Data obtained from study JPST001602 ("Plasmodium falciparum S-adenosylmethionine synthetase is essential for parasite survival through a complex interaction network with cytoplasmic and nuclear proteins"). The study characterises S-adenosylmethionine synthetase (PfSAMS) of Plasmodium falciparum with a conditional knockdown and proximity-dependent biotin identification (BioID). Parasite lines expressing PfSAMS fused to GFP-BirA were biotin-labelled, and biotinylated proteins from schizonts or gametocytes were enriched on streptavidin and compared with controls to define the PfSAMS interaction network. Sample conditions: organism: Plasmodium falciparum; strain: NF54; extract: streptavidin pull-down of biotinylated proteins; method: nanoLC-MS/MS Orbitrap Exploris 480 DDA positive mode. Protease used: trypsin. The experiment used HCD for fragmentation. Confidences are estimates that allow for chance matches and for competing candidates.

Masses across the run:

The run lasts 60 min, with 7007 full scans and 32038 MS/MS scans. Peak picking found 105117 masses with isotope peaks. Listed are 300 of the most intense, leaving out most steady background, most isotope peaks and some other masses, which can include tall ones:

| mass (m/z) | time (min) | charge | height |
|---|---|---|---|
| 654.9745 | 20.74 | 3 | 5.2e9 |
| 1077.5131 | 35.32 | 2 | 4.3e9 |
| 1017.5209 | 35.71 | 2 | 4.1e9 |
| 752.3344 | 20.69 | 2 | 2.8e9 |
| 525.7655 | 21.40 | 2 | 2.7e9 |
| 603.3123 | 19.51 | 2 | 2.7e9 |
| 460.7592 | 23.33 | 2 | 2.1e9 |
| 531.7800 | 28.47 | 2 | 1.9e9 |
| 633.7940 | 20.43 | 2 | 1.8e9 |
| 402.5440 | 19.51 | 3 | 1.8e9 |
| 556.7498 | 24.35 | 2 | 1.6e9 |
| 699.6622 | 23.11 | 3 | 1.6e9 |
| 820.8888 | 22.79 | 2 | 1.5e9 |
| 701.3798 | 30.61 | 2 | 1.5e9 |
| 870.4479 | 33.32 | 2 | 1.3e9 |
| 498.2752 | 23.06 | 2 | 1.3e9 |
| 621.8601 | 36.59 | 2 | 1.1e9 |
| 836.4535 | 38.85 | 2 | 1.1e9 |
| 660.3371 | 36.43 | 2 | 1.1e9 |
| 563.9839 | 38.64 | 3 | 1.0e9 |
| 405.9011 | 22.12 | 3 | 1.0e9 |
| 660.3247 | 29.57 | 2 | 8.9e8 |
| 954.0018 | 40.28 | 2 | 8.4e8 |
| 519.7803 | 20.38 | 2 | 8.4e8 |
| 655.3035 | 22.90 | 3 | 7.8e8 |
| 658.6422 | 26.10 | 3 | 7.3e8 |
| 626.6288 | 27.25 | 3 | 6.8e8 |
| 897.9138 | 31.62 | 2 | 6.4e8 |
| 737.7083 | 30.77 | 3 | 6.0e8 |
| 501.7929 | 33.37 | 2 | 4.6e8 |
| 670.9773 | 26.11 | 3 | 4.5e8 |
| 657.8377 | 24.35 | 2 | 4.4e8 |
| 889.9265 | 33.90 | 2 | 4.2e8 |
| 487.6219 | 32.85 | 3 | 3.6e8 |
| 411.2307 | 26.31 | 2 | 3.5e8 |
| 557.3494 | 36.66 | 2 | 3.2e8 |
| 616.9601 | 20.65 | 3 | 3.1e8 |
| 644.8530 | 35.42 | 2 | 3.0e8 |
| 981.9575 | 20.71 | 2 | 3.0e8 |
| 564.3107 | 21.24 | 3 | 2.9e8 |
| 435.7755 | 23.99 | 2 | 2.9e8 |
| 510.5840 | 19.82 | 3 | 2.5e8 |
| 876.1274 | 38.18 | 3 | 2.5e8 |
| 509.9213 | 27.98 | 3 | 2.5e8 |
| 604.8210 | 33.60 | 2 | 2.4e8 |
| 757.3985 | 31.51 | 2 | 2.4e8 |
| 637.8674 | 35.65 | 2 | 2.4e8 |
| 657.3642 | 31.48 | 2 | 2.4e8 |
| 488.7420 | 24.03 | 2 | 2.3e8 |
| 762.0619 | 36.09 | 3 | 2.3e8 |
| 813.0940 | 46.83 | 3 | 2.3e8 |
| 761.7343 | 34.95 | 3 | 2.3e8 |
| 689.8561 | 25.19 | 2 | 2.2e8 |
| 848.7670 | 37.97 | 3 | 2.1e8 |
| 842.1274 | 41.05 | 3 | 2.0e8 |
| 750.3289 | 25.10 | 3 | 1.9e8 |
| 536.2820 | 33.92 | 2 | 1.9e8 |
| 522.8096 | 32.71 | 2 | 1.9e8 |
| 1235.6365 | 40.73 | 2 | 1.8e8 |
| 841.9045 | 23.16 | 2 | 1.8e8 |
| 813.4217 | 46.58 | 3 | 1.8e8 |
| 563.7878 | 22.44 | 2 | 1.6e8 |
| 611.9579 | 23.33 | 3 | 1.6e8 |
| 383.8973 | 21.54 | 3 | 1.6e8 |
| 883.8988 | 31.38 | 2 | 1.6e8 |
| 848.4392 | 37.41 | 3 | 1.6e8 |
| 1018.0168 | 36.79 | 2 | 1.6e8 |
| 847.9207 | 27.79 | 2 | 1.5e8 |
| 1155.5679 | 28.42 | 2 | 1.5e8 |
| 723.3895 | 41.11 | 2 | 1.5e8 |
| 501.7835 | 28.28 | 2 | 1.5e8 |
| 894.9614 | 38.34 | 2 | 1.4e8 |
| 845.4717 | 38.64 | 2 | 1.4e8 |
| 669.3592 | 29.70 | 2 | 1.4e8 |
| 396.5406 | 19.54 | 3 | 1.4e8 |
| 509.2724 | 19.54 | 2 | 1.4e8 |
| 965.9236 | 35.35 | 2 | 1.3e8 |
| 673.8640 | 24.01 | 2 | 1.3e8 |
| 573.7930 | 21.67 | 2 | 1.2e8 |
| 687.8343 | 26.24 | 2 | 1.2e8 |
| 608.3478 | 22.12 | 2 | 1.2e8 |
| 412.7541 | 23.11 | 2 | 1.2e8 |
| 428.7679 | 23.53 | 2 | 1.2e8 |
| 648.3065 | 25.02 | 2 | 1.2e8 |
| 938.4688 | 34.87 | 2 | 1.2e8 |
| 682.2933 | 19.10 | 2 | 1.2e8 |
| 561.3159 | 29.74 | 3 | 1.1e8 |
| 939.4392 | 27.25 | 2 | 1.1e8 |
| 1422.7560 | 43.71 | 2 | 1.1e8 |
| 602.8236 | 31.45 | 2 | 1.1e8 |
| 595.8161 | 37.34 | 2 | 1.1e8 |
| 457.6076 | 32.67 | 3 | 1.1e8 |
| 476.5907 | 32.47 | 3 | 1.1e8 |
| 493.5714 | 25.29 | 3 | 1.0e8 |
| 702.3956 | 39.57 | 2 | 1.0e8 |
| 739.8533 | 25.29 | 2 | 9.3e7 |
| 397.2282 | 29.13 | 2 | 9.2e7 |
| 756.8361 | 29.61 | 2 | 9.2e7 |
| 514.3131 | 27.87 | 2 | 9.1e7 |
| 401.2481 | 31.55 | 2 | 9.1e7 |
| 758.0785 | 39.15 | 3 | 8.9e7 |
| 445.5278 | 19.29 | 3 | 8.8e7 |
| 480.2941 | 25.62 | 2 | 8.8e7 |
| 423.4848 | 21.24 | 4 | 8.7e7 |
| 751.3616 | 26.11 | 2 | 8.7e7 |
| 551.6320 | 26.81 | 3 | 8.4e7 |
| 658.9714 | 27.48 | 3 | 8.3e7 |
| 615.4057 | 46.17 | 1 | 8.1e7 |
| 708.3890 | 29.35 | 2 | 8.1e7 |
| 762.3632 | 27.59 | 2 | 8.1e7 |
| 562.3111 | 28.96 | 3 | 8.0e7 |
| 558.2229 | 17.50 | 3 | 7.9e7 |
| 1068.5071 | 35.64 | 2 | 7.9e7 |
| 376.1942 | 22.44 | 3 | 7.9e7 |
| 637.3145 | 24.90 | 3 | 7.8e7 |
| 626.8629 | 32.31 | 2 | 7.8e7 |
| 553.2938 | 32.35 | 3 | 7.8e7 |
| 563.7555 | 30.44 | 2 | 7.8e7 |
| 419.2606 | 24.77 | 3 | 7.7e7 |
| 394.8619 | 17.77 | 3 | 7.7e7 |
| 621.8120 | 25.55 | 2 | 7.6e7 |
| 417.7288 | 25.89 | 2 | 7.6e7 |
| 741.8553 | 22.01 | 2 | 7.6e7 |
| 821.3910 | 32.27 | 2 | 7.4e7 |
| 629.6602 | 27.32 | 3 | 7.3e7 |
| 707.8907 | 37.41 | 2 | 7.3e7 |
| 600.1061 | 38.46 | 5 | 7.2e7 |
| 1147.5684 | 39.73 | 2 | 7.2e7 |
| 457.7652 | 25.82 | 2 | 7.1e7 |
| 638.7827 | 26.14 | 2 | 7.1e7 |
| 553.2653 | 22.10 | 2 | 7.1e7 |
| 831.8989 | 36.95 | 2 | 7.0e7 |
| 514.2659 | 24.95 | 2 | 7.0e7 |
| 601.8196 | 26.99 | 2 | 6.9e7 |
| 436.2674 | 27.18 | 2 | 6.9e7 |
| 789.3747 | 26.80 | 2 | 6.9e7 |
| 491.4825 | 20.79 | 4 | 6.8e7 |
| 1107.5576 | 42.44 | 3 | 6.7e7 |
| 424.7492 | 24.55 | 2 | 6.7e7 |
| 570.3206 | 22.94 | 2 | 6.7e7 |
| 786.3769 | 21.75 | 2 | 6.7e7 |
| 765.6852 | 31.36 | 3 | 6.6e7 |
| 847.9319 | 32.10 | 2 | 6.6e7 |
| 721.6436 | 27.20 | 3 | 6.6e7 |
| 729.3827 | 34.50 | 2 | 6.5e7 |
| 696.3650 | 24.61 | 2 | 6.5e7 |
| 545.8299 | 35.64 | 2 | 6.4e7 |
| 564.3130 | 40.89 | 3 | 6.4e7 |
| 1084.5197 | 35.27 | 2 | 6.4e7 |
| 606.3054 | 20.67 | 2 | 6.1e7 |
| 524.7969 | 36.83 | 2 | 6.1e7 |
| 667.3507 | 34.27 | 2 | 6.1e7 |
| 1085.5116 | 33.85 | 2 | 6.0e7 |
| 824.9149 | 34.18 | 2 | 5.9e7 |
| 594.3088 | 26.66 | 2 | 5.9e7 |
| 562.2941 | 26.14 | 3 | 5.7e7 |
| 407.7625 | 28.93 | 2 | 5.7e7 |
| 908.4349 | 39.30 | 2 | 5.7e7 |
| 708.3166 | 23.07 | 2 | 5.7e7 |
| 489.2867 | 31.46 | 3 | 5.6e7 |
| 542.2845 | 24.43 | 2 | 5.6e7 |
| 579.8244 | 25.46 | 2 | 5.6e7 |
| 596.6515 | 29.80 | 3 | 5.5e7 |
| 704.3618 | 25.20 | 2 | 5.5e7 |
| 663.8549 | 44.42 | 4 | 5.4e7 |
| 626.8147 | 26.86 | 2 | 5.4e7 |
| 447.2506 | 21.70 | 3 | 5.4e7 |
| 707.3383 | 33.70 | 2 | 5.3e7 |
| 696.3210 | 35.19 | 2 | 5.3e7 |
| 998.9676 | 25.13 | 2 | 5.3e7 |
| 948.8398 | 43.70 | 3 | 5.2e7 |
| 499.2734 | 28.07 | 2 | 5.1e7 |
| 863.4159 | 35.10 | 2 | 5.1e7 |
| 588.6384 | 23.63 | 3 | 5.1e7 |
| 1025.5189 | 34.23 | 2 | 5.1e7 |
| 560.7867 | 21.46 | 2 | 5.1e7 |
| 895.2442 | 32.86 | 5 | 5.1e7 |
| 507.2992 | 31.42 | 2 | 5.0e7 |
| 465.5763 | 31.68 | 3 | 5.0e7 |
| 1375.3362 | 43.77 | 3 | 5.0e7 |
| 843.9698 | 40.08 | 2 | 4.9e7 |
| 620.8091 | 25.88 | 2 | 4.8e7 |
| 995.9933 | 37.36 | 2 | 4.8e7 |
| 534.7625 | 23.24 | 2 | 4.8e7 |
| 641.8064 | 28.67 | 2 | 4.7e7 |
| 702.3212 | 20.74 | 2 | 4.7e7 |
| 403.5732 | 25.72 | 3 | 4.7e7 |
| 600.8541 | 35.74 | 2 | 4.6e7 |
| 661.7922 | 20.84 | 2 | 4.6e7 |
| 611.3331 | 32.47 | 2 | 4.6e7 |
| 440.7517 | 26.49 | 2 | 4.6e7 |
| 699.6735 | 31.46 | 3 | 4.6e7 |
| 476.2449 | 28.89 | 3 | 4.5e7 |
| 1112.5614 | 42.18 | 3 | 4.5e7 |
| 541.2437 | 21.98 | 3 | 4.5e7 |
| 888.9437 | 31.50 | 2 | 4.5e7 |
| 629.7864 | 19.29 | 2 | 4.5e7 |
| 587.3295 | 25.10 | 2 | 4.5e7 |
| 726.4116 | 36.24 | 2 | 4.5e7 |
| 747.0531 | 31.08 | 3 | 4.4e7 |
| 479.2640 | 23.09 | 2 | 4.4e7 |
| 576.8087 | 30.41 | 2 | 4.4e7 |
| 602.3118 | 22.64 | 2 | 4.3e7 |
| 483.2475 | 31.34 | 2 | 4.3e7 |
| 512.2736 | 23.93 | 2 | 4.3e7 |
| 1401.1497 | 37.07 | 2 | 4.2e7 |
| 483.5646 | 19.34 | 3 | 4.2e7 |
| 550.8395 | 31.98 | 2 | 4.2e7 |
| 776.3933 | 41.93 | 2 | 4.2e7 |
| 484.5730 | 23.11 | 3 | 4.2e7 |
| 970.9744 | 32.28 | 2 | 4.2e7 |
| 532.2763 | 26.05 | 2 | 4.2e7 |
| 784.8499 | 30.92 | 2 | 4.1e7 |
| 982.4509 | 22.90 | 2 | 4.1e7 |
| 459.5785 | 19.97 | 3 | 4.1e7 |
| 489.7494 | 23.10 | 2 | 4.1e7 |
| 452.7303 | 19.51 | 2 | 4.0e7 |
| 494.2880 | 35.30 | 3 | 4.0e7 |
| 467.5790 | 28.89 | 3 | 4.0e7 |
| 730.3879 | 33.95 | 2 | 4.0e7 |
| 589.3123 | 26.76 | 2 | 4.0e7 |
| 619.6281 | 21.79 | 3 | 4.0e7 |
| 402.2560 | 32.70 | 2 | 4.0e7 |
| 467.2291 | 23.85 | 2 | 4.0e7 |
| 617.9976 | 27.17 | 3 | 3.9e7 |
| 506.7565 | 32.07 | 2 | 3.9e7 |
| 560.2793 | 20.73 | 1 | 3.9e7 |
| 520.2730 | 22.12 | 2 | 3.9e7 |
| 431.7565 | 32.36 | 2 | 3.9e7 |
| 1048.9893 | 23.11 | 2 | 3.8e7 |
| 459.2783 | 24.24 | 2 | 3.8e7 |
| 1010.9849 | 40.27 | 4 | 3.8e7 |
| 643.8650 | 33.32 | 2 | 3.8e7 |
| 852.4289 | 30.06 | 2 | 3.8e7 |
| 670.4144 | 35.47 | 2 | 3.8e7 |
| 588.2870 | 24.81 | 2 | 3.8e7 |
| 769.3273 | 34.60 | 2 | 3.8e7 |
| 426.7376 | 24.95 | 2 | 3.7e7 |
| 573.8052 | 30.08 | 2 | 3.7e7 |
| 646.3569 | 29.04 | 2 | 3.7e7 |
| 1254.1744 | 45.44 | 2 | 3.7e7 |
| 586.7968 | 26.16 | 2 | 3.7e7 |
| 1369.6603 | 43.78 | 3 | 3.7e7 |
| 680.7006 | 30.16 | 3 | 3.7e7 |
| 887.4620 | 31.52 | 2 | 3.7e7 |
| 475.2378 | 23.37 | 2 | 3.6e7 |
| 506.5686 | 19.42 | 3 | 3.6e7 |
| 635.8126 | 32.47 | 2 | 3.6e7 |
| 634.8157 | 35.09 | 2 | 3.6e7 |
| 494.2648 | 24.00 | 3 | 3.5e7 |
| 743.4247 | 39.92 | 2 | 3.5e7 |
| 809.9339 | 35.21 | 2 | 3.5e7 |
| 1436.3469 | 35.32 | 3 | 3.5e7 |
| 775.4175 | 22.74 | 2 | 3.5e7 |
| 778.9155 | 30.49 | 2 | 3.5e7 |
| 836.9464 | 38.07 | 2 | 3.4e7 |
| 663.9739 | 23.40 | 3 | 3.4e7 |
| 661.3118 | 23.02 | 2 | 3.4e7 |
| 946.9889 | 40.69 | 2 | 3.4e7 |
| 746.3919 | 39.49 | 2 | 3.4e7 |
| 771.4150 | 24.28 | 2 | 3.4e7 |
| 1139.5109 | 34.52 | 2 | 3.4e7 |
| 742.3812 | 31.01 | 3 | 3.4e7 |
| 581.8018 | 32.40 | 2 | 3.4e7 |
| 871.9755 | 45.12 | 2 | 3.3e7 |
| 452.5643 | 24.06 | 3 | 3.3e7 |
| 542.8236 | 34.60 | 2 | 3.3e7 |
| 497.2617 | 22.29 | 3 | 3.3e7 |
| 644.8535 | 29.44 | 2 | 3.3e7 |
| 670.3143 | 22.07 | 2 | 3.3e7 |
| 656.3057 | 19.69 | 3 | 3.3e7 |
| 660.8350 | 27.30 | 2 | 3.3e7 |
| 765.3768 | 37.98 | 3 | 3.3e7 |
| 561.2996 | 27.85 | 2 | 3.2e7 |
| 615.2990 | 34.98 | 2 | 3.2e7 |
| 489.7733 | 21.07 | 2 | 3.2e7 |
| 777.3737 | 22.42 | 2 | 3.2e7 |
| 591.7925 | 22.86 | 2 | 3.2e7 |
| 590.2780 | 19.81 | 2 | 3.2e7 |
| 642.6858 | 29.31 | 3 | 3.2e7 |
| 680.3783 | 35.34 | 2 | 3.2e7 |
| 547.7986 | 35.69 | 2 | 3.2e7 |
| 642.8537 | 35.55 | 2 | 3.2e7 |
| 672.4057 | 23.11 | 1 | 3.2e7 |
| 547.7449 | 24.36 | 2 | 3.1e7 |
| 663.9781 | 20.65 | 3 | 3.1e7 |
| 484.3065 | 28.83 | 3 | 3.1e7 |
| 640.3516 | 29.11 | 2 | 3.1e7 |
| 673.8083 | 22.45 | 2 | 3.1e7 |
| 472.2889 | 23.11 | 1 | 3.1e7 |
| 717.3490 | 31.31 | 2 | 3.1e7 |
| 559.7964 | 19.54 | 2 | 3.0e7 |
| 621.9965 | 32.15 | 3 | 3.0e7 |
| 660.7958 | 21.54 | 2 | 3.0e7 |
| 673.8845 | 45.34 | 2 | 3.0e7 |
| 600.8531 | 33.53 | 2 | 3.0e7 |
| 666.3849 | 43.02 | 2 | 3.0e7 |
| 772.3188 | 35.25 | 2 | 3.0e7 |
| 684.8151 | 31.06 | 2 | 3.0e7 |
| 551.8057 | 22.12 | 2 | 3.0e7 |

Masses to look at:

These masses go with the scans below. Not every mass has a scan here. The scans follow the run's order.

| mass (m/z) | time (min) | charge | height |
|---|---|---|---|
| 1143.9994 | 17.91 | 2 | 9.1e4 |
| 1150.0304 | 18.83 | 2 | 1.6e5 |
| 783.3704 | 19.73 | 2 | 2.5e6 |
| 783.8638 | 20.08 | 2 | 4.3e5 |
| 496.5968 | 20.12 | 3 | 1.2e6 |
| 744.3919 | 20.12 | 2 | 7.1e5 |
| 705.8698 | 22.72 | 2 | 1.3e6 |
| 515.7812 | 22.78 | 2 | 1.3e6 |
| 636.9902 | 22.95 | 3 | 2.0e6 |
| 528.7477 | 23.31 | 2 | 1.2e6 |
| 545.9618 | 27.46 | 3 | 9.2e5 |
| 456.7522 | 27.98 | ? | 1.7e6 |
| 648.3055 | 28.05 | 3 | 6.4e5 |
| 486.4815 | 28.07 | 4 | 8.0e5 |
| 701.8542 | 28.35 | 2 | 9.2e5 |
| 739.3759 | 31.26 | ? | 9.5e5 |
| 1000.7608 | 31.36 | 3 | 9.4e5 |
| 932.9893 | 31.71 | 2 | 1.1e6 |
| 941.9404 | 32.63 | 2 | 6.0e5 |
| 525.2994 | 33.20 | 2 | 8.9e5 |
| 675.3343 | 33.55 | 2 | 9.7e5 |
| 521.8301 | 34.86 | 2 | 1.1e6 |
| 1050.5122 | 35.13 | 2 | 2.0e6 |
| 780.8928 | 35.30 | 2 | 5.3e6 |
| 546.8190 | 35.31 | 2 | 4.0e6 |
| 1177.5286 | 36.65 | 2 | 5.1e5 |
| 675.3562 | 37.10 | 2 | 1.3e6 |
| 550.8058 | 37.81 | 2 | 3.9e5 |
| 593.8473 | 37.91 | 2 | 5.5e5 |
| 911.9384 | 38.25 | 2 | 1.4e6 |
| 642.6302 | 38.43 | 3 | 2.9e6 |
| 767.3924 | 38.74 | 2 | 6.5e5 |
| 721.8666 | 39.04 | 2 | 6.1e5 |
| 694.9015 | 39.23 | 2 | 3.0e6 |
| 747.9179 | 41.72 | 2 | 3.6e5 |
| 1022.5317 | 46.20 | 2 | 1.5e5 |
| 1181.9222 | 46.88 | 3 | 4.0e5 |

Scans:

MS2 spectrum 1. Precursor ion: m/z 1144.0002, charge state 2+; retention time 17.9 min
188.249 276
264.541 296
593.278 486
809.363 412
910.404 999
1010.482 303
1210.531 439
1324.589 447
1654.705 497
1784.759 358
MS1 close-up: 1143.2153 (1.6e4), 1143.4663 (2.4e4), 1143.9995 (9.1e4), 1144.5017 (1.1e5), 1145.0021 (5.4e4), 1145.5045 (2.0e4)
Suggested sequence: VSGPYENSENSNVTSESEETK
Match confidence: good, 90%
Could also be: none
Matched peaks:
593.278 → y5
809.363 → y7
910.404 → y8
1210.531 → y11
1324.589 → y12
1654.705 → y15

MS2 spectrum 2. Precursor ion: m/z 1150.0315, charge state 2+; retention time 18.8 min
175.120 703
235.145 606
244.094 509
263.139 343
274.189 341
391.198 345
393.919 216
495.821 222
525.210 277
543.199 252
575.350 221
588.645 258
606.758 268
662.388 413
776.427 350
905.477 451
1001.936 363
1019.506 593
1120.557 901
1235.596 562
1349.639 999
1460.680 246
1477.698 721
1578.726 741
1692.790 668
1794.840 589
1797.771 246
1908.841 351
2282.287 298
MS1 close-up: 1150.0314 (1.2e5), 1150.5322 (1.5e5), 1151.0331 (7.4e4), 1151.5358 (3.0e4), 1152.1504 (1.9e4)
Suggested sequence: YVQDTNTQNDTNENSSTIVR
Match confidence: firm, 99%
Could also be: none
Matched peaks:
175.120 → y1
274.189 → y2
575.350 → y5
662.388 → y6
776.427 → y7
905.477 → y8
1019.506 → y9
1120.557 → y10
1235.596 → y11
1349.639 → y12
1477.698 → y13
1578.726 → y14
1692.790 → y15
1908.841 → y17
263.139 → b2
391.198 → b3
1460.680 → y13-NH3
235.145 → a2
244.094 → internal-QD

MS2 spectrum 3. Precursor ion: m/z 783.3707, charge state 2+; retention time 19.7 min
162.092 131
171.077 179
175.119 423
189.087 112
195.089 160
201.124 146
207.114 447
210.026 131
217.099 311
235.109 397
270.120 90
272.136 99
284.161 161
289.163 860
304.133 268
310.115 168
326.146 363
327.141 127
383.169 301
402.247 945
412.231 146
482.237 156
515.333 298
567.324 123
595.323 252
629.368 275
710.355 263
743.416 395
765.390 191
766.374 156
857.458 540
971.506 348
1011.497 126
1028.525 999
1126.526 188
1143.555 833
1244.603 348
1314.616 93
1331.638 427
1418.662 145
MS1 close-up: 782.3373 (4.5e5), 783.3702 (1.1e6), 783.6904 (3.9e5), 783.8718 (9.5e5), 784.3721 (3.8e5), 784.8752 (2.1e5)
Suggested sequence: FSSTDGNNNNIINR
Match confidence: firm, 99%
Could also be: none
Matched peaks:
175.119 → y1
289.163 → y2
402.247 → y3
515.333 → y4
629.368 → y5
743.416 → y6
857.458 → y7
971.506 → y8
1028.525 → y9
1143.555 → y10
1244.603 → y11
1331.638 → y12
1418.662 → y13
235.109 → b2
272.136 → y2-NH3
1011.497 → y9-NH3
1126.526 → y10-NH3
1314.616 → y12-NH3
217.099 → b2-H2O
304.133 → b3-H2O
207.114 → a2
171.077 → internal-ST-H2O
189.087 → internal-ST

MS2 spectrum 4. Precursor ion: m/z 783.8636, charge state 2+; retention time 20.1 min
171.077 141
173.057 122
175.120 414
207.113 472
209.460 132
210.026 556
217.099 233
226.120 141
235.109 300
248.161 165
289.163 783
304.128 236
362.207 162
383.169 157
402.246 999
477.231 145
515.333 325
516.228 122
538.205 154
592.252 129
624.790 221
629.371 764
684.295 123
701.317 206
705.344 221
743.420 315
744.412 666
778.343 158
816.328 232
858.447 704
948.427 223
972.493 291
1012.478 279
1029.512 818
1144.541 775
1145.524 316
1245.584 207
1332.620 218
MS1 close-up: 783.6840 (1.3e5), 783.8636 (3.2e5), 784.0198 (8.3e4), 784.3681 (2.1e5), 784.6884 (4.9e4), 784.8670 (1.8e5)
Suggested sequence: FSSTDGNNN(deam)NIINR
Match confidence: tentative, 50%
Could also be: FSSTDGNN(deam)NNIINR (tentative, 45%); FSSTDGNNNN(deam)IINR (speculative, 5%)
Localization is not certain.
Matched peaks for the leading candidate:
175.120 → y1
289.163 → y2
402.246 → y3
515.333 → y4
629.371 → y5
744.412 → y6
858.447 → y7
972.493 → y8
1029.512 → y9
1144.541 → y10
1245.584 → y11
1332.620 → y12
235.109 → b2
1012.478 → y9-NH3
701.317 → y13-H2O++
217.099 → b2-H2O
304.128 → b3-H2O
207.113 → a2
173.057 → internal-DG

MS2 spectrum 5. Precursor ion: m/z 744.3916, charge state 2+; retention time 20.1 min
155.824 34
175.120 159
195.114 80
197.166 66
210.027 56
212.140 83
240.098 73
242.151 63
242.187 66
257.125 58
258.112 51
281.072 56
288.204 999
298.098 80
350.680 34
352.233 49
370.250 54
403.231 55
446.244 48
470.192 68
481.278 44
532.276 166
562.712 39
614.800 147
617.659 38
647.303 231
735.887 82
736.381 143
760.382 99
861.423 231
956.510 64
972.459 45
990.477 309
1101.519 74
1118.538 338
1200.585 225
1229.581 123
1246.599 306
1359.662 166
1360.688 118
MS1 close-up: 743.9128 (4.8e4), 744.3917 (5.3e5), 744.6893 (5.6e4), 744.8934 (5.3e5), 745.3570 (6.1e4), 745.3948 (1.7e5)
Suggested sequence: KIQQETIDEDIR
Match confidence: firm, 99%
Could also be: none
Matched peaks:
175.120 → y1
288.204 → y2
403.231 → y3
532.276 → y4
647.303 → y5
760.382 → y6
861.423 → y7
990.477 → y8
1118.538 → y9
1246.599 → y10
1359.662 → y11
242.187 → b2
370.250 → b3
956.510 → b8
1200.585 → b10
972.459 → y8-H2O
1101.519 → y9-NH3
1229.581 → y10-NH3
614.800 → y10-H2O++
352.233 → b3-H2O
481.278 → b4-NH3
735.887 → precursor-NH3++
240.098 → internal-QE-H2O
242.151 → internal-IQ
257.125 → internal-QQ
258.112 → internal-QE

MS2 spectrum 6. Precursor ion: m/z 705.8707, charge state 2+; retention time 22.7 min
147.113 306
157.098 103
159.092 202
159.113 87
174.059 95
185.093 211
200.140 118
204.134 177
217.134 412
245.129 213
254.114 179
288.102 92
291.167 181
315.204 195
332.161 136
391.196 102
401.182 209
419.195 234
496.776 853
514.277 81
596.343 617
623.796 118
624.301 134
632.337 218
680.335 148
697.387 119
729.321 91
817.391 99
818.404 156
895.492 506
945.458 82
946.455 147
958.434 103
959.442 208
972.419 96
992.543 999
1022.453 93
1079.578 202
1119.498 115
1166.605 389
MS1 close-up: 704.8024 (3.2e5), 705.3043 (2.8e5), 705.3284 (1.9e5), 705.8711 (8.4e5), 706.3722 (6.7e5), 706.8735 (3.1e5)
Suggested sequence: FPSSPPTTPPSPAK
Match confidence: firm, 99%
Could also be: none
Matched peaks:
147.113 → y1
315.204 → y3
596.343 → y6
697.387 → y7
895.492 → y9
992.543 → y10
496.776 → y10++
1079.578 → y11
1166.605 → y12
632.337 → y13++
245.129 → b2
332.161 → b3
419.195 → b4
200.140 → y2-H2O
401.182 → b4-H2O
217.134 → a2
391.196 → a4
157.098 → internal-PS-CO
185.093 → internal-PS

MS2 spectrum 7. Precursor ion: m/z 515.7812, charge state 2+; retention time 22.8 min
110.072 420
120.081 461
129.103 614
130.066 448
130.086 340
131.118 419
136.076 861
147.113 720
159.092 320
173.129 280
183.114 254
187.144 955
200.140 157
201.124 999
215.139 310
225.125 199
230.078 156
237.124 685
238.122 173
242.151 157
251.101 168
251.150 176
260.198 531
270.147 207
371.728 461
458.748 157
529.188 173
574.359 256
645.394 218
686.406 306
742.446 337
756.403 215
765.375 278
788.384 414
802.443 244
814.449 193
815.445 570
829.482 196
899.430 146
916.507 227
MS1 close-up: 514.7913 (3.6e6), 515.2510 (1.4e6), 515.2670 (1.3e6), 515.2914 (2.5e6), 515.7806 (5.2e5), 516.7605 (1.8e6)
Suggested sequence: DISNNINLK
Match confidence: good, 90%
Could also be: none
Matched peaks:
147.113 → y1
260.198 → y2
802.443 → y7
129.103 → y1-H2O
130.086 → y1-NH3
201.124 → a2

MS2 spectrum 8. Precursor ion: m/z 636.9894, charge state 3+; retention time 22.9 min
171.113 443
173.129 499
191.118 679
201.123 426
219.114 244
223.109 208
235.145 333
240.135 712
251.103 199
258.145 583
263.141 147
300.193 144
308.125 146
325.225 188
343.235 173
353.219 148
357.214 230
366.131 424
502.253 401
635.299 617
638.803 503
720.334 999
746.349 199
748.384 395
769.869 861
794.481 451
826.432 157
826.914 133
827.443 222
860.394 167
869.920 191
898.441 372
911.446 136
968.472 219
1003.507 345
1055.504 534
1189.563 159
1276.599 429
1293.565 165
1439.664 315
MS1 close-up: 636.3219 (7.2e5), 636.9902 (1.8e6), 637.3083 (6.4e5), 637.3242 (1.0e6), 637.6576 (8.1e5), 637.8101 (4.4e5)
Suggested sequence: IGSIVYSADTRPC(cam)ENVK
Match confidence: firm, 99%
Could also be: none
Matched peaks:
746.349 → y6
1003.507 → y8
502.253 → y8++
1189.563 → y10
1276.599 → y11
638.803 → y11++
1439.664 → y12
720.334 → y12++
769.869 → y13++
869.920 → y15++
898.441 → y16++
171.113 → b2
258.145 → b3
240.135 → b3-H2O
353.219 → b4-H2O
173.129 → internal-SI-CO
201.123 → internal-SI
223.109 → internal-YS-CO
235.145 → internal-VY-CO
251.103 → internal-YS
263.141 → internal-VY
300.193 → internal-SIV
357.214 → internal-GSIV

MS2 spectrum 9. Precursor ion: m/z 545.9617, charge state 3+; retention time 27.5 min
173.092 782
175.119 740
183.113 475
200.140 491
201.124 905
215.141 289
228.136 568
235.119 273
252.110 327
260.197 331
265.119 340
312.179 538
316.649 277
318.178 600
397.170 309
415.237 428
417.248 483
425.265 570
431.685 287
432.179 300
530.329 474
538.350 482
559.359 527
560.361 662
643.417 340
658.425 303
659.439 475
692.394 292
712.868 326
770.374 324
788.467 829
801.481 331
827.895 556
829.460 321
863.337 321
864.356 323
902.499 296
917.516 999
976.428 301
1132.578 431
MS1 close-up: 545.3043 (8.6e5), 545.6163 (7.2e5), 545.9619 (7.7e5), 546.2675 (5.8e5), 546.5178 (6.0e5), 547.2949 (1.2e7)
Suggested sequence: QNSNPHMAIILVGNK
Match confidence: good, 90%
Could also be: none
Matched peaks:
318.178 → y3
417.248 → y4
530.329 → y5
643.417 → y6
863.337 → b8-NH3
431.685 → b8-H2O++
432.179 → b8-NH3++
976.428 → b9-NH3

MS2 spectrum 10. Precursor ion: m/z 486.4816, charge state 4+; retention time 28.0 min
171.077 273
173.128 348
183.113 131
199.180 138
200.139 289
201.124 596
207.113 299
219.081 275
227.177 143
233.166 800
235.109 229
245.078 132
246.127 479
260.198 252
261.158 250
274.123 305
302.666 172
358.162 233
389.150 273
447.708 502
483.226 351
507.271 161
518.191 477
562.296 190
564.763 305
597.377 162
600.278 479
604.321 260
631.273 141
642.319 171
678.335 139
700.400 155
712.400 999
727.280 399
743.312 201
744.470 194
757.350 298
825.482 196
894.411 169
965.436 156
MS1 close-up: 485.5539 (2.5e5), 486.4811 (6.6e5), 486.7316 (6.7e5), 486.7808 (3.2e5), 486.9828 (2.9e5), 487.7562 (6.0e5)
Suggested sequence: C(cam)IDELLAYAHDTQHEK
Match confidence: firm, 99%
Could also be: none
Matched peaks:
207.113 → y3++
642.319 → y5
757.350 → y6
894.411 → y7
447.708 → y7++
965.436 → y8
483.226 → y8++
564.763 → y9++
600.278 → y10++
274.123 → b2
389.150 → b3
518.191 → b4
631.273 → b5
246.127 → a2
358.162 → internal-IDE

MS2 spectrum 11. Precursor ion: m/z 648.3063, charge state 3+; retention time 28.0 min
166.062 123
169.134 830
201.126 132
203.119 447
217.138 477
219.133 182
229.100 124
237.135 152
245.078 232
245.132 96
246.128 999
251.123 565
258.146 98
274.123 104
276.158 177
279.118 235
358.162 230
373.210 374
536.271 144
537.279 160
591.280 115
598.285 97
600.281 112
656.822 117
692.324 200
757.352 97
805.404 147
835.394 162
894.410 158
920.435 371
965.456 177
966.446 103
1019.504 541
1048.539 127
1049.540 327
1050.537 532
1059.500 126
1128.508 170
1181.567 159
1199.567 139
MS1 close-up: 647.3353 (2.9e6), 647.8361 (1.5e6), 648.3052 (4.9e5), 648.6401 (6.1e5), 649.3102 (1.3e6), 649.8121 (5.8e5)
The same neutral mass as scan 10, at another charge and at about the same time. The peaks in common include that scan's b2, y6, y7, y8 and y10++.
Suggested sequence: C(cam)IDELLAYAHDTQHEK
Match confidence: firm, 99%
Could also be: none
Matched peaks:
276.158 → y2
757.352 → y6
894.410 → y7
965.456 → y8
1128.508 → y9
1199.567 → y10
600.281 → y10++
656.822 → y11++
835.394 → y14++
274.123 → b2
258.146 → y2-H2O
591.280 → y10-H2O++
246.128 → a2
358.162 → internal-IDE

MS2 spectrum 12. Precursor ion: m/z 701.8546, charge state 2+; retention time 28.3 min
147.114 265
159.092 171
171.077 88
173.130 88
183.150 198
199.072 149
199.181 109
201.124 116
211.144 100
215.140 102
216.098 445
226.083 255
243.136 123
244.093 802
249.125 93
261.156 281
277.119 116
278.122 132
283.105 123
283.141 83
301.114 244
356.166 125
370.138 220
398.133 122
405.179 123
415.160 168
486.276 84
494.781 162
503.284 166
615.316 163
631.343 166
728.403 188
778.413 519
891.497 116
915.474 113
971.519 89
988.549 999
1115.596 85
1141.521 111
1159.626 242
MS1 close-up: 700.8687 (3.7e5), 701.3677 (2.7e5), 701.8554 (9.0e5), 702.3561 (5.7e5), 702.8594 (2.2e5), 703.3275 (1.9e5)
Suggested sequence: NEGNPIFQEINK
Match confidence: firm, 99%
Could also be: none
Matched peaks:
147.114 → y1
261.156 → y2
503.284 → y4
631.343 → y5
778.413 → y6
891.497 → y7
988.549 → y8
494.781 → y8++
244.093 → b2
301.114 → b3
415.160 → b4
971.519 → y8-NH3
226.083 → b2-H2O
283.105 → b3-H2O
398.133 → b4-NH3
216.098 → a2
183.150 → internal-PI-CO
211.144 → internal-PI
215.140 → internal-EI-CO
243.136 → internal-EI
405.179 → internal-FQE
486.276 → internal-PIFQ
615.316 → internal-PIFQE
728.403 → internal-PIFQEI

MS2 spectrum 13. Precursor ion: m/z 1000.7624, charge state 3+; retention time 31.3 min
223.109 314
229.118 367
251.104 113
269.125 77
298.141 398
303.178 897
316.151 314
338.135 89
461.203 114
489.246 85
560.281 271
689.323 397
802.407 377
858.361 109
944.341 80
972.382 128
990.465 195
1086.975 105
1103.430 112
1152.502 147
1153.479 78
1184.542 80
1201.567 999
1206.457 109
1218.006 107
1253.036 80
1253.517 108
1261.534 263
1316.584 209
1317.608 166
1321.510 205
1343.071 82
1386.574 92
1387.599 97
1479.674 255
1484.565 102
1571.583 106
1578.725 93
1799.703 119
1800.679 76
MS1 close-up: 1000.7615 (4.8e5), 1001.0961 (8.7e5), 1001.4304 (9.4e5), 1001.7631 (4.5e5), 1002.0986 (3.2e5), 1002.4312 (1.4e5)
Suggested sequence: DLSYSMMNNNDHVYDPNGMIEAADQR
Match confidence: firm, 99%
Could also be: none
Matched peaks:
303.178 → y2
489.246 → y4
560.281 → y5
689.323 → y6
802.407 → y7
990.465 → y9
1201.567 → y11
1316.584 → y12
1479.674 → y13
1578.725 → y14
1086.975 → y19++
1152.502 → y20++
1218.006 → y21++
1261.534 → y22++
1343.071 → y23++
1386.574 → y24++
229.118 → b2
316.151 → b3
1799.703 → b15
1184.542 → y11-NH3
298.141 → b3-H2O
461.203 → b4-H2O
223.109 → internal-SY-CO
251.104 → internal-SY
269.125 → internal-PNG
338.135 → internal-SYS

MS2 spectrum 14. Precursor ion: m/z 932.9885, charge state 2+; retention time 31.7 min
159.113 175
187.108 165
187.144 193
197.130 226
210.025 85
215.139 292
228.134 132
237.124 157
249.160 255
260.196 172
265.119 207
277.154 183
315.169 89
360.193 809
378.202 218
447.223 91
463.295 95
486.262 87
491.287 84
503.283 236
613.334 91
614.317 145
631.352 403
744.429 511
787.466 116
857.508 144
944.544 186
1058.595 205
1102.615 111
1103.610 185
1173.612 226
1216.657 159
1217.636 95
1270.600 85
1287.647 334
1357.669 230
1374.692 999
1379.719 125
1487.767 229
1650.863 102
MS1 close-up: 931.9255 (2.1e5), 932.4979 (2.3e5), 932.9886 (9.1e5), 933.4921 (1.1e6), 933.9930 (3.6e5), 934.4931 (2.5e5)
Suggested sequence: ITYLSNDNSIIQNELK
Match confidence: firm, 99%
Could also be: none
Matched peaks:
260.196 → y2
503.283 → y4
631.352 → y5
744.429 → y6
857.508 → y7
944.544 → y8
1058.595 → y9
1173.612 → y10
1287.647 → y11
1374.692 → y12
1487.767 → y13
215.139 → b2
378.202 → b3
491.287 → b4
486.262 → y4-NH3
613.334 → y5-H2O
614.317 → y5-NH3
1357.669 → y12-NH3
197.130 → b2-H2O
360.193 → b3-H2O
187.144 → a2
463.295 → a4
237.124 → internal-TY-CO
249.160 → internal-YL-CO
265.119 → internal-TY
277.154 → internal-YL
315.169 → internal-LSN

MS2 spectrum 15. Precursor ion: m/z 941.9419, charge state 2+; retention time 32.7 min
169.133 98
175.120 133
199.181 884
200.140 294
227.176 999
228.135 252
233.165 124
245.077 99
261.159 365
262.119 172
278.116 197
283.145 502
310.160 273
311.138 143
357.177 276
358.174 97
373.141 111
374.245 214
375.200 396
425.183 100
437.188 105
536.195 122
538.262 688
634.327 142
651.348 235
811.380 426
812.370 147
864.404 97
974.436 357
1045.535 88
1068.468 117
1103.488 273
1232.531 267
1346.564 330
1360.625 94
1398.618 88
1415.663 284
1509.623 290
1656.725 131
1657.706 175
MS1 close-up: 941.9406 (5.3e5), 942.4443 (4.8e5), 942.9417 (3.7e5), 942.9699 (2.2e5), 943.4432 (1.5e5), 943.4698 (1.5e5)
Suggested sequence: ILFYNEEYC(cam)IYNNK
Match confidence: firm, 99%
Could also be: none
Matched peaks:
261.159 → y2
375.200 → y3
538.262 → y4
811.380 → y6
974.436 → y7
1103.488 → y8
1346.564 → y10
1509.623 → y11
1656.725 → y12
227.176 → b2
374.245 → b3
651.348 → b5
1232.531 → b9
358.174 → y3-NH3
634.327 → b5-NH3
199.181 → a2
278.116 → internal-YN
283.145 → internal-FY-CO
311.138 → internal-FY
425.183 → internal-FYN
437.188 → internal-YC(cam)I

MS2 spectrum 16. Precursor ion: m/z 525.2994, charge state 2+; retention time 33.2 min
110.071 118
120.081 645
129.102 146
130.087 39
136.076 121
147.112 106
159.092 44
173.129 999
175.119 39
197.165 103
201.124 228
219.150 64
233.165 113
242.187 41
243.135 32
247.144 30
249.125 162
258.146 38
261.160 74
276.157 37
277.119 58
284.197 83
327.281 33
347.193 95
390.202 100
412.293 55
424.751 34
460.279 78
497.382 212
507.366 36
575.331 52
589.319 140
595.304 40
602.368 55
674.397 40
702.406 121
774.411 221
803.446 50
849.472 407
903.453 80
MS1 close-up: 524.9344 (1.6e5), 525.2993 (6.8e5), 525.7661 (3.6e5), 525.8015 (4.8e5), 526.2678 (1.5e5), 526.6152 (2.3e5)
Suggested sequence: SIFLEIAEK
Match confidence: firm, 99%
Could also be: none
Matched peaks:
147.112 → y1
276.157 → y2
347.193 → y3
460.279 → y4
589.319 → y5
702.406 → y6
849.472 → y7
201.124 → b2
129.102 → y1-H2O
130.087 → y1-NH3
258.146 → y2-H2O
173.129 → a2
233.165 → internal-IF-CO
243.135 → internal-LE
261.160 → internal-IF
390.202 → internal-FLE
120.081 → immonium F

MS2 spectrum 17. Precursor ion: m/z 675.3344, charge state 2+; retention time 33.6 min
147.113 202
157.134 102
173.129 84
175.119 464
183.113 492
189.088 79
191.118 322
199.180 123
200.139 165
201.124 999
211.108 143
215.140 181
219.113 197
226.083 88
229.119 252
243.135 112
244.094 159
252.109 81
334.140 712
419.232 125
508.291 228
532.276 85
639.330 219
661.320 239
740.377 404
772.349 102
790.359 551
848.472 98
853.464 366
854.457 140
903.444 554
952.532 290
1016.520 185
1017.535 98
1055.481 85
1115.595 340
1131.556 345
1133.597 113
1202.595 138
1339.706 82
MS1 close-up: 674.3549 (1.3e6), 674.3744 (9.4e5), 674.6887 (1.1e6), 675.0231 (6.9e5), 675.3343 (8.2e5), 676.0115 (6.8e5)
Suggested sequence: FADLLEEEIDR
Match confidence: firm, 99%
Could also be: none
Matched peaks:
175.119 → y1
532.276 → y4
661.320 → y5
790.359 → y6
903.444 → y7
1016.520 → y8
1131.556 → y9
1202.595 → y10
219.113 → b2
334.140 → b3
772.349 → y6-H2O
191.118 → a2
Likely co-fragmented peptide: EVENITSHYVITMGLYR (3+), giving b2 229.119, y4 508.291, y5 639.330, y6 740.377, y7 853.464, y8 952.532, y9 1115.595

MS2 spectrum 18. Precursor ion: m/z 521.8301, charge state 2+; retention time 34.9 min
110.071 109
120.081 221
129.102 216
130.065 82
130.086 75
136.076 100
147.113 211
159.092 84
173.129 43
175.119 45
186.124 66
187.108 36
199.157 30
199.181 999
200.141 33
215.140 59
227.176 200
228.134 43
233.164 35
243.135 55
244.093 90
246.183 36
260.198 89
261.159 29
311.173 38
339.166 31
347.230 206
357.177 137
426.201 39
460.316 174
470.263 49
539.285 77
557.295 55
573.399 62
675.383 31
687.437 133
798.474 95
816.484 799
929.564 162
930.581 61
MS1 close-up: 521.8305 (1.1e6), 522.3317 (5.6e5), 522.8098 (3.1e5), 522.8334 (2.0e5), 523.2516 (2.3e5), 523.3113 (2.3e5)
Suggested sequence: LIENILSLK
Match confidence: firm, 99%
Could also be: none
Matched peaks:
147.113 → y1
260.198 → y2
347.230 → y3
460.316 → y4
573.399 → y5
687.437 → y6
816.484 → y7
929.564 → y8
227.176 → b2
470.263 → b4
129.102 → y1-H2O
130.086 → y1-NH3
798.474 → y7-H2O
199.181 → a2
200.141 → internal-NI-CO
215.140 → internal-IE-CO
228.134 → internal-NI
243.135 → internal-IE
244.093 → internal-EN
339.166 → internal-IEN-H2O
357.177 → internal-IEN

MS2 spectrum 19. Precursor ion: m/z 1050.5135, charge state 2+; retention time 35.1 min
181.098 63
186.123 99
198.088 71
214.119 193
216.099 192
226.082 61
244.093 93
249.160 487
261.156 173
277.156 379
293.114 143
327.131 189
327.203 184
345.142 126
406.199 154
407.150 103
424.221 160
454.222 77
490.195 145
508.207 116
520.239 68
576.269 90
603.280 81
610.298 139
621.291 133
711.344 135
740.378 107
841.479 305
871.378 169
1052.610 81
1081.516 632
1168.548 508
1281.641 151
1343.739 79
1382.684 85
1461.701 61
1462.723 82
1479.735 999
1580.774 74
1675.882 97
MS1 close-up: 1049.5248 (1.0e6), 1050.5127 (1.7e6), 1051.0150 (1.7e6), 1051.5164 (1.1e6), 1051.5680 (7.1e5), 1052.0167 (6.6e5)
Suggested sequence: IYENTPTLSPLC(cam)TWYNK
Match confidence: firm, 99%
Could also be: none
Matched peaks:
261.156 → y2
424.221 → y3
610.298 → y4
711.344 → y5
871.378 → y6
1081.516 → y8
1168.548 → y9
1281.641 → y10
1382.684 → y11
1479.735 → y12
740.378 → y12++
1580.774 → y13
277.156 → b2
406.199 → b3
520.239 → b4
621.291 → b5
576.269 → y9-NH3++
1462.723 → y12-NH3
603.280 → b5-H2O
249.160 → a2
198.088 → internal-NT-H2O
216.099 → internal-NT
226.082 → internal-EN-H2O
244.093 → internal-EN
293.114 → internal-YE
327.131 → internal-ENT-H2O
345.142 → internal-ENT
508.207 → internal-YENT

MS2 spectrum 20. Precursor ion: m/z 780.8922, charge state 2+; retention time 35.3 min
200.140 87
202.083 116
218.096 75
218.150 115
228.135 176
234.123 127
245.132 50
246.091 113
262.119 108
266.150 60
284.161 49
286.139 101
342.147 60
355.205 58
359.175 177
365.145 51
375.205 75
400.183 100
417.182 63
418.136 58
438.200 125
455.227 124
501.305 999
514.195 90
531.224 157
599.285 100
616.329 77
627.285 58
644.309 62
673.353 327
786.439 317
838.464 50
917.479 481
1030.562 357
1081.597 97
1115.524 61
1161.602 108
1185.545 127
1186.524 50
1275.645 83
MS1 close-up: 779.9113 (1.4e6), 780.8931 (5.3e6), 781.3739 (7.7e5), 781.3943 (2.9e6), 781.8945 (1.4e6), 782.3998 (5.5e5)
Suggested sequence: GDINMLMLGDPSVAK
Match confidence: firm, 99%
Could also be: none
Matched peaks:
218.150 → y2
501.305 → y5
616.329 → y6
673.353 → y7
786.439 → y8
917.479 → y9
1030.562 → y10
1161.602 → y11
1275.645 → y12
286.139 → b3
400.183 → b4
531.224 → b5
644.309 → b6
200.140 → y2-H2O
514.195 → b5-NH3
627.285 → b6-NH3
218.096 → internal-NM-CO
228.135 → internal-IN
245.132 → internal-ML
246.091 → internal-NM
266.150 → internal-PSV-H2O
284.161 → internal-PSV
359.175 → internal-INM
417.182 → internal-MLGD

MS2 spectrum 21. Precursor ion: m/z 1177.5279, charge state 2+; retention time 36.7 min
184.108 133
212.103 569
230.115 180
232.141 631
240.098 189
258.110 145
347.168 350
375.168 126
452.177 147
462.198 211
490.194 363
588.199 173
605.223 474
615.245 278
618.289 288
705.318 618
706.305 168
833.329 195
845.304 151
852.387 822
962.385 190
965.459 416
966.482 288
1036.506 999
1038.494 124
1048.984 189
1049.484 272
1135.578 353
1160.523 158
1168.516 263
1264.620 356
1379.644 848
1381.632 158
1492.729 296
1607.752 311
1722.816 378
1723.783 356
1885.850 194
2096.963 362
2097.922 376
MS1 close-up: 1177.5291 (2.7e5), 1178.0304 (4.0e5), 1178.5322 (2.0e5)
Suggested sequence: QEPNYDDIDEVALFSGVDDGR
Match confidence: firm, 99%
Could also be: none
Matched peaks:
232.141 → y2
347.168 → y3
462.198 → y4
618.289 → y6
705.318 → y7
852.387 → y8
965.459 → y9
1036.506 → y10
1135.578 → y11
1264.620 → y12
1379.644 → y13
1492.729 → y14
1607.752 → y15
1722.816 → y16
1885.850 → y17
2096.963 → y19
1048.984 → y19++
258.110 → b2
240.098 → b2-H2O
452.177 → b4-NH3
615.245 → b5-NH3
845.304 → b7-NH3
230.115 → a2
1168.516 → precursor-H2O++
184.108 → internal-PN-CO
212.103 → internal-PN
375.168 → internal-PNY
490.194 → internal-PNYD
605.223 → internal-PNYDD
1049.484 → y19++ M+1

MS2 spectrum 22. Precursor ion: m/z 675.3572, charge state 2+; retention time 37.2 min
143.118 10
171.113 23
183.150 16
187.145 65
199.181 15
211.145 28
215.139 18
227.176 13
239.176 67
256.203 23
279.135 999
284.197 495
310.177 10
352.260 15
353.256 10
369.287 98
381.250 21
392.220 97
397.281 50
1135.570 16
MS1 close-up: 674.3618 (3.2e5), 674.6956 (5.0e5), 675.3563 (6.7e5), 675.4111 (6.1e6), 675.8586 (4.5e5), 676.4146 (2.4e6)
Suggested sequence: TLSSLFYLDYK
Match confidence: tentative, 60%
Could also be: none
Matched peaks:
310.177 → y2
1135.570 → y9
215.139 → b2
187.145 → a2

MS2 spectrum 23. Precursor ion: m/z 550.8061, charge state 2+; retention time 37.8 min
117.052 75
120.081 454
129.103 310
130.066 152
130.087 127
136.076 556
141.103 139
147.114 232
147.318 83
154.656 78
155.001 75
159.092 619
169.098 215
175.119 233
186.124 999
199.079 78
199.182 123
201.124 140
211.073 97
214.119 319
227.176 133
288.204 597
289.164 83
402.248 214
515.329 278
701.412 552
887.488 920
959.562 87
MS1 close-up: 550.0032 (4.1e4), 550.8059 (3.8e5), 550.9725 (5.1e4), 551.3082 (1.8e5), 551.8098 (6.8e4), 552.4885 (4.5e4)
Suggested sequence: NVWWILNR
Match confidence: firm, 99%
Could also be: none
Matched peaks:
175.119 → y1
289.164 → y2
402.248 → y3
515.329 → y4
701.412 → y5
887.488 → y6
214.119 → b2
186.124 → a2
199.182 → internal-IL-CO
227.176 → internal-IL
159.092 → immonium W

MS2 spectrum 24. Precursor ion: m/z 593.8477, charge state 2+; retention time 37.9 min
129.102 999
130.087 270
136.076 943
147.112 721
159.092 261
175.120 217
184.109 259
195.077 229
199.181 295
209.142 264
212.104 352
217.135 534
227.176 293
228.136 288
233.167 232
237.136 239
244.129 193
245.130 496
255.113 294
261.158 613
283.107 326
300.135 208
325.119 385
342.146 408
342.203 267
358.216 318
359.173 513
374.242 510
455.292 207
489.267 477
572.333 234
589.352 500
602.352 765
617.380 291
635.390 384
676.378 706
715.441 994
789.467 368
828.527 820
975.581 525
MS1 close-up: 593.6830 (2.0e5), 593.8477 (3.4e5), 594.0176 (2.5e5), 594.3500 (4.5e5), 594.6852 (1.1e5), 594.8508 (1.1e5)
Suggested sequence: NPFLLIDINK
Match confidence: firm, 99%
Could also be: none
Matched peaks:
147.112 → y1
261.158 → y2
374.242 → y3
489.267 → y4
602.352 → y5
715.441 → y6
358.216 → y6++
828.527 → y7
975.581 → y8
212.104 → b2
359.173 → b3
129.102 → y1-H2O
130.087 → y1-NH3
244.129 → y2-NH3
195.077 → b2-NH3
342.146 → b3-NH3
184.109 → a2
199.181 → internal-LL-CO
217.135 → internal-PF-CO
227.176 → internal-LL
228.136 → internal-IN
245.130 → internal-PF
342.203 → internal-LID

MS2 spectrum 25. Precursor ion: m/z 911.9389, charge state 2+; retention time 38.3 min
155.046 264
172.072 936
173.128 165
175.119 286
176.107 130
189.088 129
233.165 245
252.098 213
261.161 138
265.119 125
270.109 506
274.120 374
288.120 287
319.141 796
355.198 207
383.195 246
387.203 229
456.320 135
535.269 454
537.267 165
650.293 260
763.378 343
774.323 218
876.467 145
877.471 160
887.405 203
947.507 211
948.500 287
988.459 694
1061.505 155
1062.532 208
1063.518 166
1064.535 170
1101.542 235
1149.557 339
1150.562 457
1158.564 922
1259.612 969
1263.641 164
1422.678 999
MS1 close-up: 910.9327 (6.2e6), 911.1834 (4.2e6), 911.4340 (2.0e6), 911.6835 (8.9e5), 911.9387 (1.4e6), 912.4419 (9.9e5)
Suggested sequence: EASIYTGITLC(cam)EYFR
Match confidence: firm, 99%
Could also be: none
Matched peaks:
175.119 → y1
774.323 → y5
887.405 → y6
988.459 → y7
1101.542 → y8
1158.564 → y9
1259.612 → y10
1422.678 → y11
288.120 → b3
270.109 → b3-H2O
383.195 → b4-H2O
265.119 → internal-YT
274.120 → internal-LC(cam)

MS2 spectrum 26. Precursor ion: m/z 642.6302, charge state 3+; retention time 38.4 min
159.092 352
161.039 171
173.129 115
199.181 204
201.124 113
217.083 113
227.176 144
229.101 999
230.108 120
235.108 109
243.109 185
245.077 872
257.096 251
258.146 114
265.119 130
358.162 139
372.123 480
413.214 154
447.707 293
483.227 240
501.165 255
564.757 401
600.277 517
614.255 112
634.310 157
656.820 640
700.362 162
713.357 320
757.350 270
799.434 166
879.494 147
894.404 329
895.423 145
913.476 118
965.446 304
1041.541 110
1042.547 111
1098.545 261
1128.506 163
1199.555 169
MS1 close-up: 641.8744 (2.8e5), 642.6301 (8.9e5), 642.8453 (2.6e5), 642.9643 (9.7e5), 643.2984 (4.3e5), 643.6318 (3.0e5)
Compared with scan 11, the neutral mass is about 17.03 Da lighter. Recurring here: that scan's y6, y7, y8, y9, y10, y10++ and y11++. Shifted by that mass: scan 11's b2 to 257.096.
Suggested sequence: C(pyrocam)IDELLAYAHDTQHEK
Match confidence: fair, 75%
Could also be: none
Matched peaks:
413.214 → y3
757.350 → y6
894.404 → y7
447.707 → y7++
965.446 → y8
483.227 → y8++
1128.506 → y9
564.757 → y9++
1199.555 → y10
600.277 → y10++
656.820 → y11++
713.357 → y12++
257.096 → b2
372.123 → b3
501.165 → b4
614.255 → b5
258.146 → y2-H2O
229.101 → a2
199.181 → internal-LL-CO
217.083 → internal-DT
227.176 → internal-LL
235.108 → internal-AY
245.077 → internal-DE
358.162 → internal-IDE

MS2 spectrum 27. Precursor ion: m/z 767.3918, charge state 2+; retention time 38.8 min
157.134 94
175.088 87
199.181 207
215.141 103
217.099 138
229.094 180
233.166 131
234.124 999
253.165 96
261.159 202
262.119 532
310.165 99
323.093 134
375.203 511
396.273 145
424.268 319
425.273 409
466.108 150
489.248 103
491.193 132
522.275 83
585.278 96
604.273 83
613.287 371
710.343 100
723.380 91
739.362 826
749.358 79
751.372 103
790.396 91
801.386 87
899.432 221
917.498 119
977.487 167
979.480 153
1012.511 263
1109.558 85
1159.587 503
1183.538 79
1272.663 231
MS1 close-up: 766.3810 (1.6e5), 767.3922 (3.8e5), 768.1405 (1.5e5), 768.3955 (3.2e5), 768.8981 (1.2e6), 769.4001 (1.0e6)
Suggested sequence: NFIFINDNFVYK
Match confidence: good, 90%
Could also be: none
Matched peaks:
899.432 → y7
1012.511 → y8
1159.587 → y9
1272.663 → y10
262.119 → b2
375.203 → b3
522.275 → b4
234.124 → a2
491.193 → internal-NDNF

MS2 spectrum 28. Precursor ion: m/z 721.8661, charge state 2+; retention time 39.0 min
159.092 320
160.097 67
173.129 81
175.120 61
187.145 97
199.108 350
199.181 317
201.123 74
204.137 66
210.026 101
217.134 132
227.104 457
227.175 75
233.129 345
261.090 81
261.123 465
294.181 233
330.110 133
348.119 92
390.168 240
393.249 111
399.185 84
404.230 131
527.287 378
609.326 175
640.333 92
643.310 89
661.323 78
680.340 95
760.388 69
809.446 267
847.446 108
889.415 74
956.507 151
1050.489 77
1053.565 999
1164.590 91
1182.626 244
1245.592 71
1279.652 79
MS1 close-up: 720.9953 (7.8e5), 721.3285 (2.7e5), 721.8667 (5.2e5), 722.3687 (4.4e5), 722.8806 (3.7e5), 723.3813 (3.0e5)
Suggested sequence: YPEPFSISEVFK
Match confidence: firm, 99%
Could also be: none
Matched peaks:
294.181 → y2
393.249 → y3
609.326 → y5
809.446 → y7
956.507 → y8
1053.565 → y9
527.287 → y9++
1182.626 → y10
1279.652 → y11
640.333 → y11++
261.123 → b2
390.168 → b3
1050.489 → b9
1164.590 → y10-H2O
233.129 → a2
173.129 → internal-SI-CO
199.108 → internal-PE-CO
201.123 → internal-SI
227.104 → internal-PE
661.323 → internal-PFSISE

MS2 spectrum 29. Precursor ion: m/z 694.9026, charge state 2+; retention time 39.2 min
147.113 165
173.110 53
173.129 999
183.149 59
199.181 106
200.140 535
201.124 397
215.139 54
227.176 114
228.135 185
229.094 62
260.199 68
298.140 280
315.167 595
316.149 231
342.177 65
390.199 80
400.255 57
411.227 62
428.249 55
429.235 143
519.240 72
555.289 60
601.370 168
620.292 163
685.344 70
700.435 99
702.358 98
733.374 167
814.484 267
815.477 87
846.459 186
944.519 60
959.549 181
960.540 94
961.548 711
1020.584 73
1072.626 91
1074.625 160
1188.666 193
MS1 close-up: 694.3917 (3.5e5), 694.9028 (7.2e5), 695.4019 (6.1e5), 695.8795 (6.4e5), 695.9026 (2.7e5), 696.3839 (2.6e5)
Suggested sequence: SINIFNVNNIIK
Match confidence: firm, 99%
Could also be: none
Matched peaks:
147.113 → y1
260.199 → y2
601.370 → y5
700.435 → y6
814.484 → y7
961.548 → y8
1074.625 → y9
1188.666 → y10
201.124 → b2
315.167 → b3
428.249 → b4
944.519 → y8-NH3
298.140 → b3-NH3
411.227 → b4-NH3
173.129 → a2
400.255 → a4
199.181 → internal-II-CO
200.140 → internal-IN-CO
227.176 → internal-II
228.135 → internal-IN
229.094 → internal-NN
342.177 → internal-NNI

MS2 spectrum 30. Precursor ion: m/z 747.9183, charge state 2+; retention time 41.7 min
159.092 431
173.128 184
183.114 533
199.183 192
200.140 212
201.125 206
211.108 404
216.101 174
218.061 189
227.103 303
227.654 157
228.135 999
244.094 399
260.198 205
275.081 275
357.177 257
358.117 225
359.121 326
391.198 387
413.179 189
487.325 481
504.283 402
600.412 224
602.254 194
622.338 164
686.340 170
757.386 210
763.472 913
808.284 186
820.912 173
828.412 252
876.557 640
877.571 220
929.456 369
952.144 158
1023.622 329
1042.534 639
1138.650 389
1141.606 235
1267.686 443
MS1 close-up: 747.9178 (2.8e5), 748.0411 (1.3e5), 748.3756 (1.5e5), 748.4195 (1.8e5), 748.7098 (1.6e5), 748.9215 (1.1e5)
Suggested sequence: LNEDFLYINILK
Match confidence: firm, 99%
Could also be: none
Matched peaks:
260.198 → y2
487.325 → y4
600.412 → y5
763.472 → y6
876.557 → y7
1023.622 → y8
1138.650 → y9
1267.686 → y10
228.135 → b2
357.177 → b3
211.108 → b2-NH3
602.254 → b5-NH3
200.140 → a2
244.094 → internal-NE
359.121 → internal-NED
391.198 → internal-YIN
504.283 → internal-LYIN

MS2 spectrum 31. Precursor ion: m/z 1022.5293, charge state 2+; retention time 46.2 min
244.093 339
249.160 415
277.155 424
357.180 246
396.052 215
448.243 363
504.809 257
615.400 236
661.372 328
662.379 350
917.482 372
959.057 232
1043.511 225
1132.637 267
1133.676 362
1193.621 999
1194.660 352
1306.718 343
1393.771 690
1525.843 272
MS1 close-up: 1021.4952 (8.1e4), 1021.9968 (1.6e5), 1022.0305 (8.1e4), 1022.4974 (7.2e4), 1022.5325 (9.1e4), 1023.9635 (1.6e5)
Suggested sequence: IYQNMSIYIENLISDVK via the M+1 peak
Match confidence: good, 85%
Could also be: none
Matched peaks:
448.243 → y4
917.482 → y8
1193.621 → y10
1306.718 → y11
1393.771 → y12
277.155 → b2
249.160 → a2
244.093 → internal-EN

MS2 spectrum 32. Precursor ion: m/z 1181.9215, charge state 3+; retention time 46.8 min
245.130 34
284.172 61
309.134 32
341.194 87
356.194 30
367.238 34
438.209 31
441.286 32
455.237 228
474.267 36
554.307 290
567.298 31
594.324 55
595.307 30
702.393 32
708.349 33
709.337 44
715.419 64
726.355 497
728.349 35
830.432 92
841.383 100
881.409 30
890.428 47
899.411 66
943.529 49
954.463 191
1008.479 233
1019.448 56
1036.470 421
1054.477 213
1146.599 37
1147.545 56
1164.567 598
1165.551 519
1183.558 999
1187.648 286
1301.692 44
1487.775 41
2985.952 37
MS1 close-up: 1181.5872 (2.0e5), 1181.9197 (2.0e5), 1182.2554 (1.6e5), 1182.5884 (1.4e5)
Suggested sequence: AGGLGINLTAANHVIMYDEDWNPFIDLQAIDR via the M+1 peak
Match confidence: tentative, 50%
Could also be: AGGLGINLTAAN(deam)HVIMYDEDWNPFIDLQAIDR (speculative, 20%); AGGLGIN(deam)LTAANHVIMYDEDWNPFIDLQAIDR (speculative, 15%)
Either deamidation, or the instrument picked a heavier isotope.
Matched peaks for the leading candidate:
474.267 → y4
715.419 → y6
830.432 → y7
943.529 → y8
1187.648 → y10
594.324 → y10++
1301.692 → y11
1487.775 → y12
356.194 → b5

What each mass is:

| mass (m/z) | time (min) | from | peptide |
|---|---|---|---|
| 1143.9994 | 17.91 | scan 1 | VSGPYENSENSNVTSESEETK |
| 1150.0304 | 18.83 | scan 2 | YVQDTNTQNDTNENSSTIVR |
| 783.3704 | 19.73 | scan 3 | FSSTDGNNNNIINR |
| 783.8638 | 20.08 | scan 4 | FSSTDGNNN(deam)NIINR (site uncertain) |
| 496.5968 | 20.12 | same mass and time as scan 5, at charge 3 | KIQQETIDEDIR |
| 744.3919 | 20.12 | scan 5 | KIQQETIDEDIR |
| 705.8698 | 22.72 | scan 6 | FPSSPPTTPPSPAK |
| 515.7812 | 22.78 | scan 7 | DISNNINLK |
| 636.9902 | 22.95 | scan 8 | IGSIVYSADTRPC(cam)ENVK |
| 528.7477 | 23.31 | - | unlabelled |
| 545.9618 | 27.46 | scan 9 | QNSNPHMAIILVGNK |
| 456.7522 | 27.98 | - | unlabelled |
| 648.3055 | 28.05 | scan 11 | C(cam)IDELLAYAHDTQHEK |
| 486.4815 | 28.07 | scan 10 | C(cam)IDELLAYAHDTQHEK |
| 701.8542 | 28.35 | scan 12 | NEGNPIFQEINK |
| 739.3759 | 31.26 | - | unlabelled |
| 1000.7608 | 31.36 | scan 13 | DLSYSMMNNNDHVYDPNGMIEAADQR |
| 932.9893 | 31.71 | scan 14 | ITYLSNDNSIIQNELK |
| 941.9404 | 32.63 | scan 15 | ILFYNEEYC(cam)IYNNK |
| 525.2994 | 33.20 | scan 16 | SIFLEIAEK |
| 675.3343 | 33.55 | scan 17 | FADLLEEEIDR |
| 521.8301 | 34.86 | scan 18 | LIENILSLK |
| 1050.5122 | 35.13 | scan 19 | IYENTPTLSPLC(cam)TWYNK |
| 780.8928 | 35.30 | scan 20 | GDINMLMLGDPSVAK |
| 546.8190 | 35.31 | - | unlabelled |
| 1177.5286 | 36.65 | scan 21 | QEPNYDDIDEVALFSGVDDGR |
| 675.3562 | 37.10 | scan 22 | TLSSLFYLDYK (uncertain) |
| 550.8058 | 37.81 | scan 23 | NVWWILNR |
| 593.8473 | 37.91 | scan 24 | NPFLLIDINK |
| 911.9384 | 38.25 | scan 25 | EASIYTGITLC(cam)EYFR |
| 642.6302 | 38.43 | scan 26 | C(pyrocam)IDELLAYAHDTQHEK (uncertain) |
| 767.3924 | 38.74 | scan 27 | NFIFINDNFVYK |
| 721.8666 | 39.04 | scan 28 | YPEPFSISEVFK |
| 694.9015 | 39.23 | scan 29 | SINIFNVNNIIK |
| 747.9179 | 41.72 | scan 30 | LNEDFLYINILK |
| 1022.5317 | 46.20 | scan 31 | IYQNMSIYIENLISDVK via the M+1 peak |
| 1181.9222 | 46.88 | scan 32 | AGGLGINLTAANHVIMYDEDWNPFIDLQAIDR via the M+1 peak (uncertain) |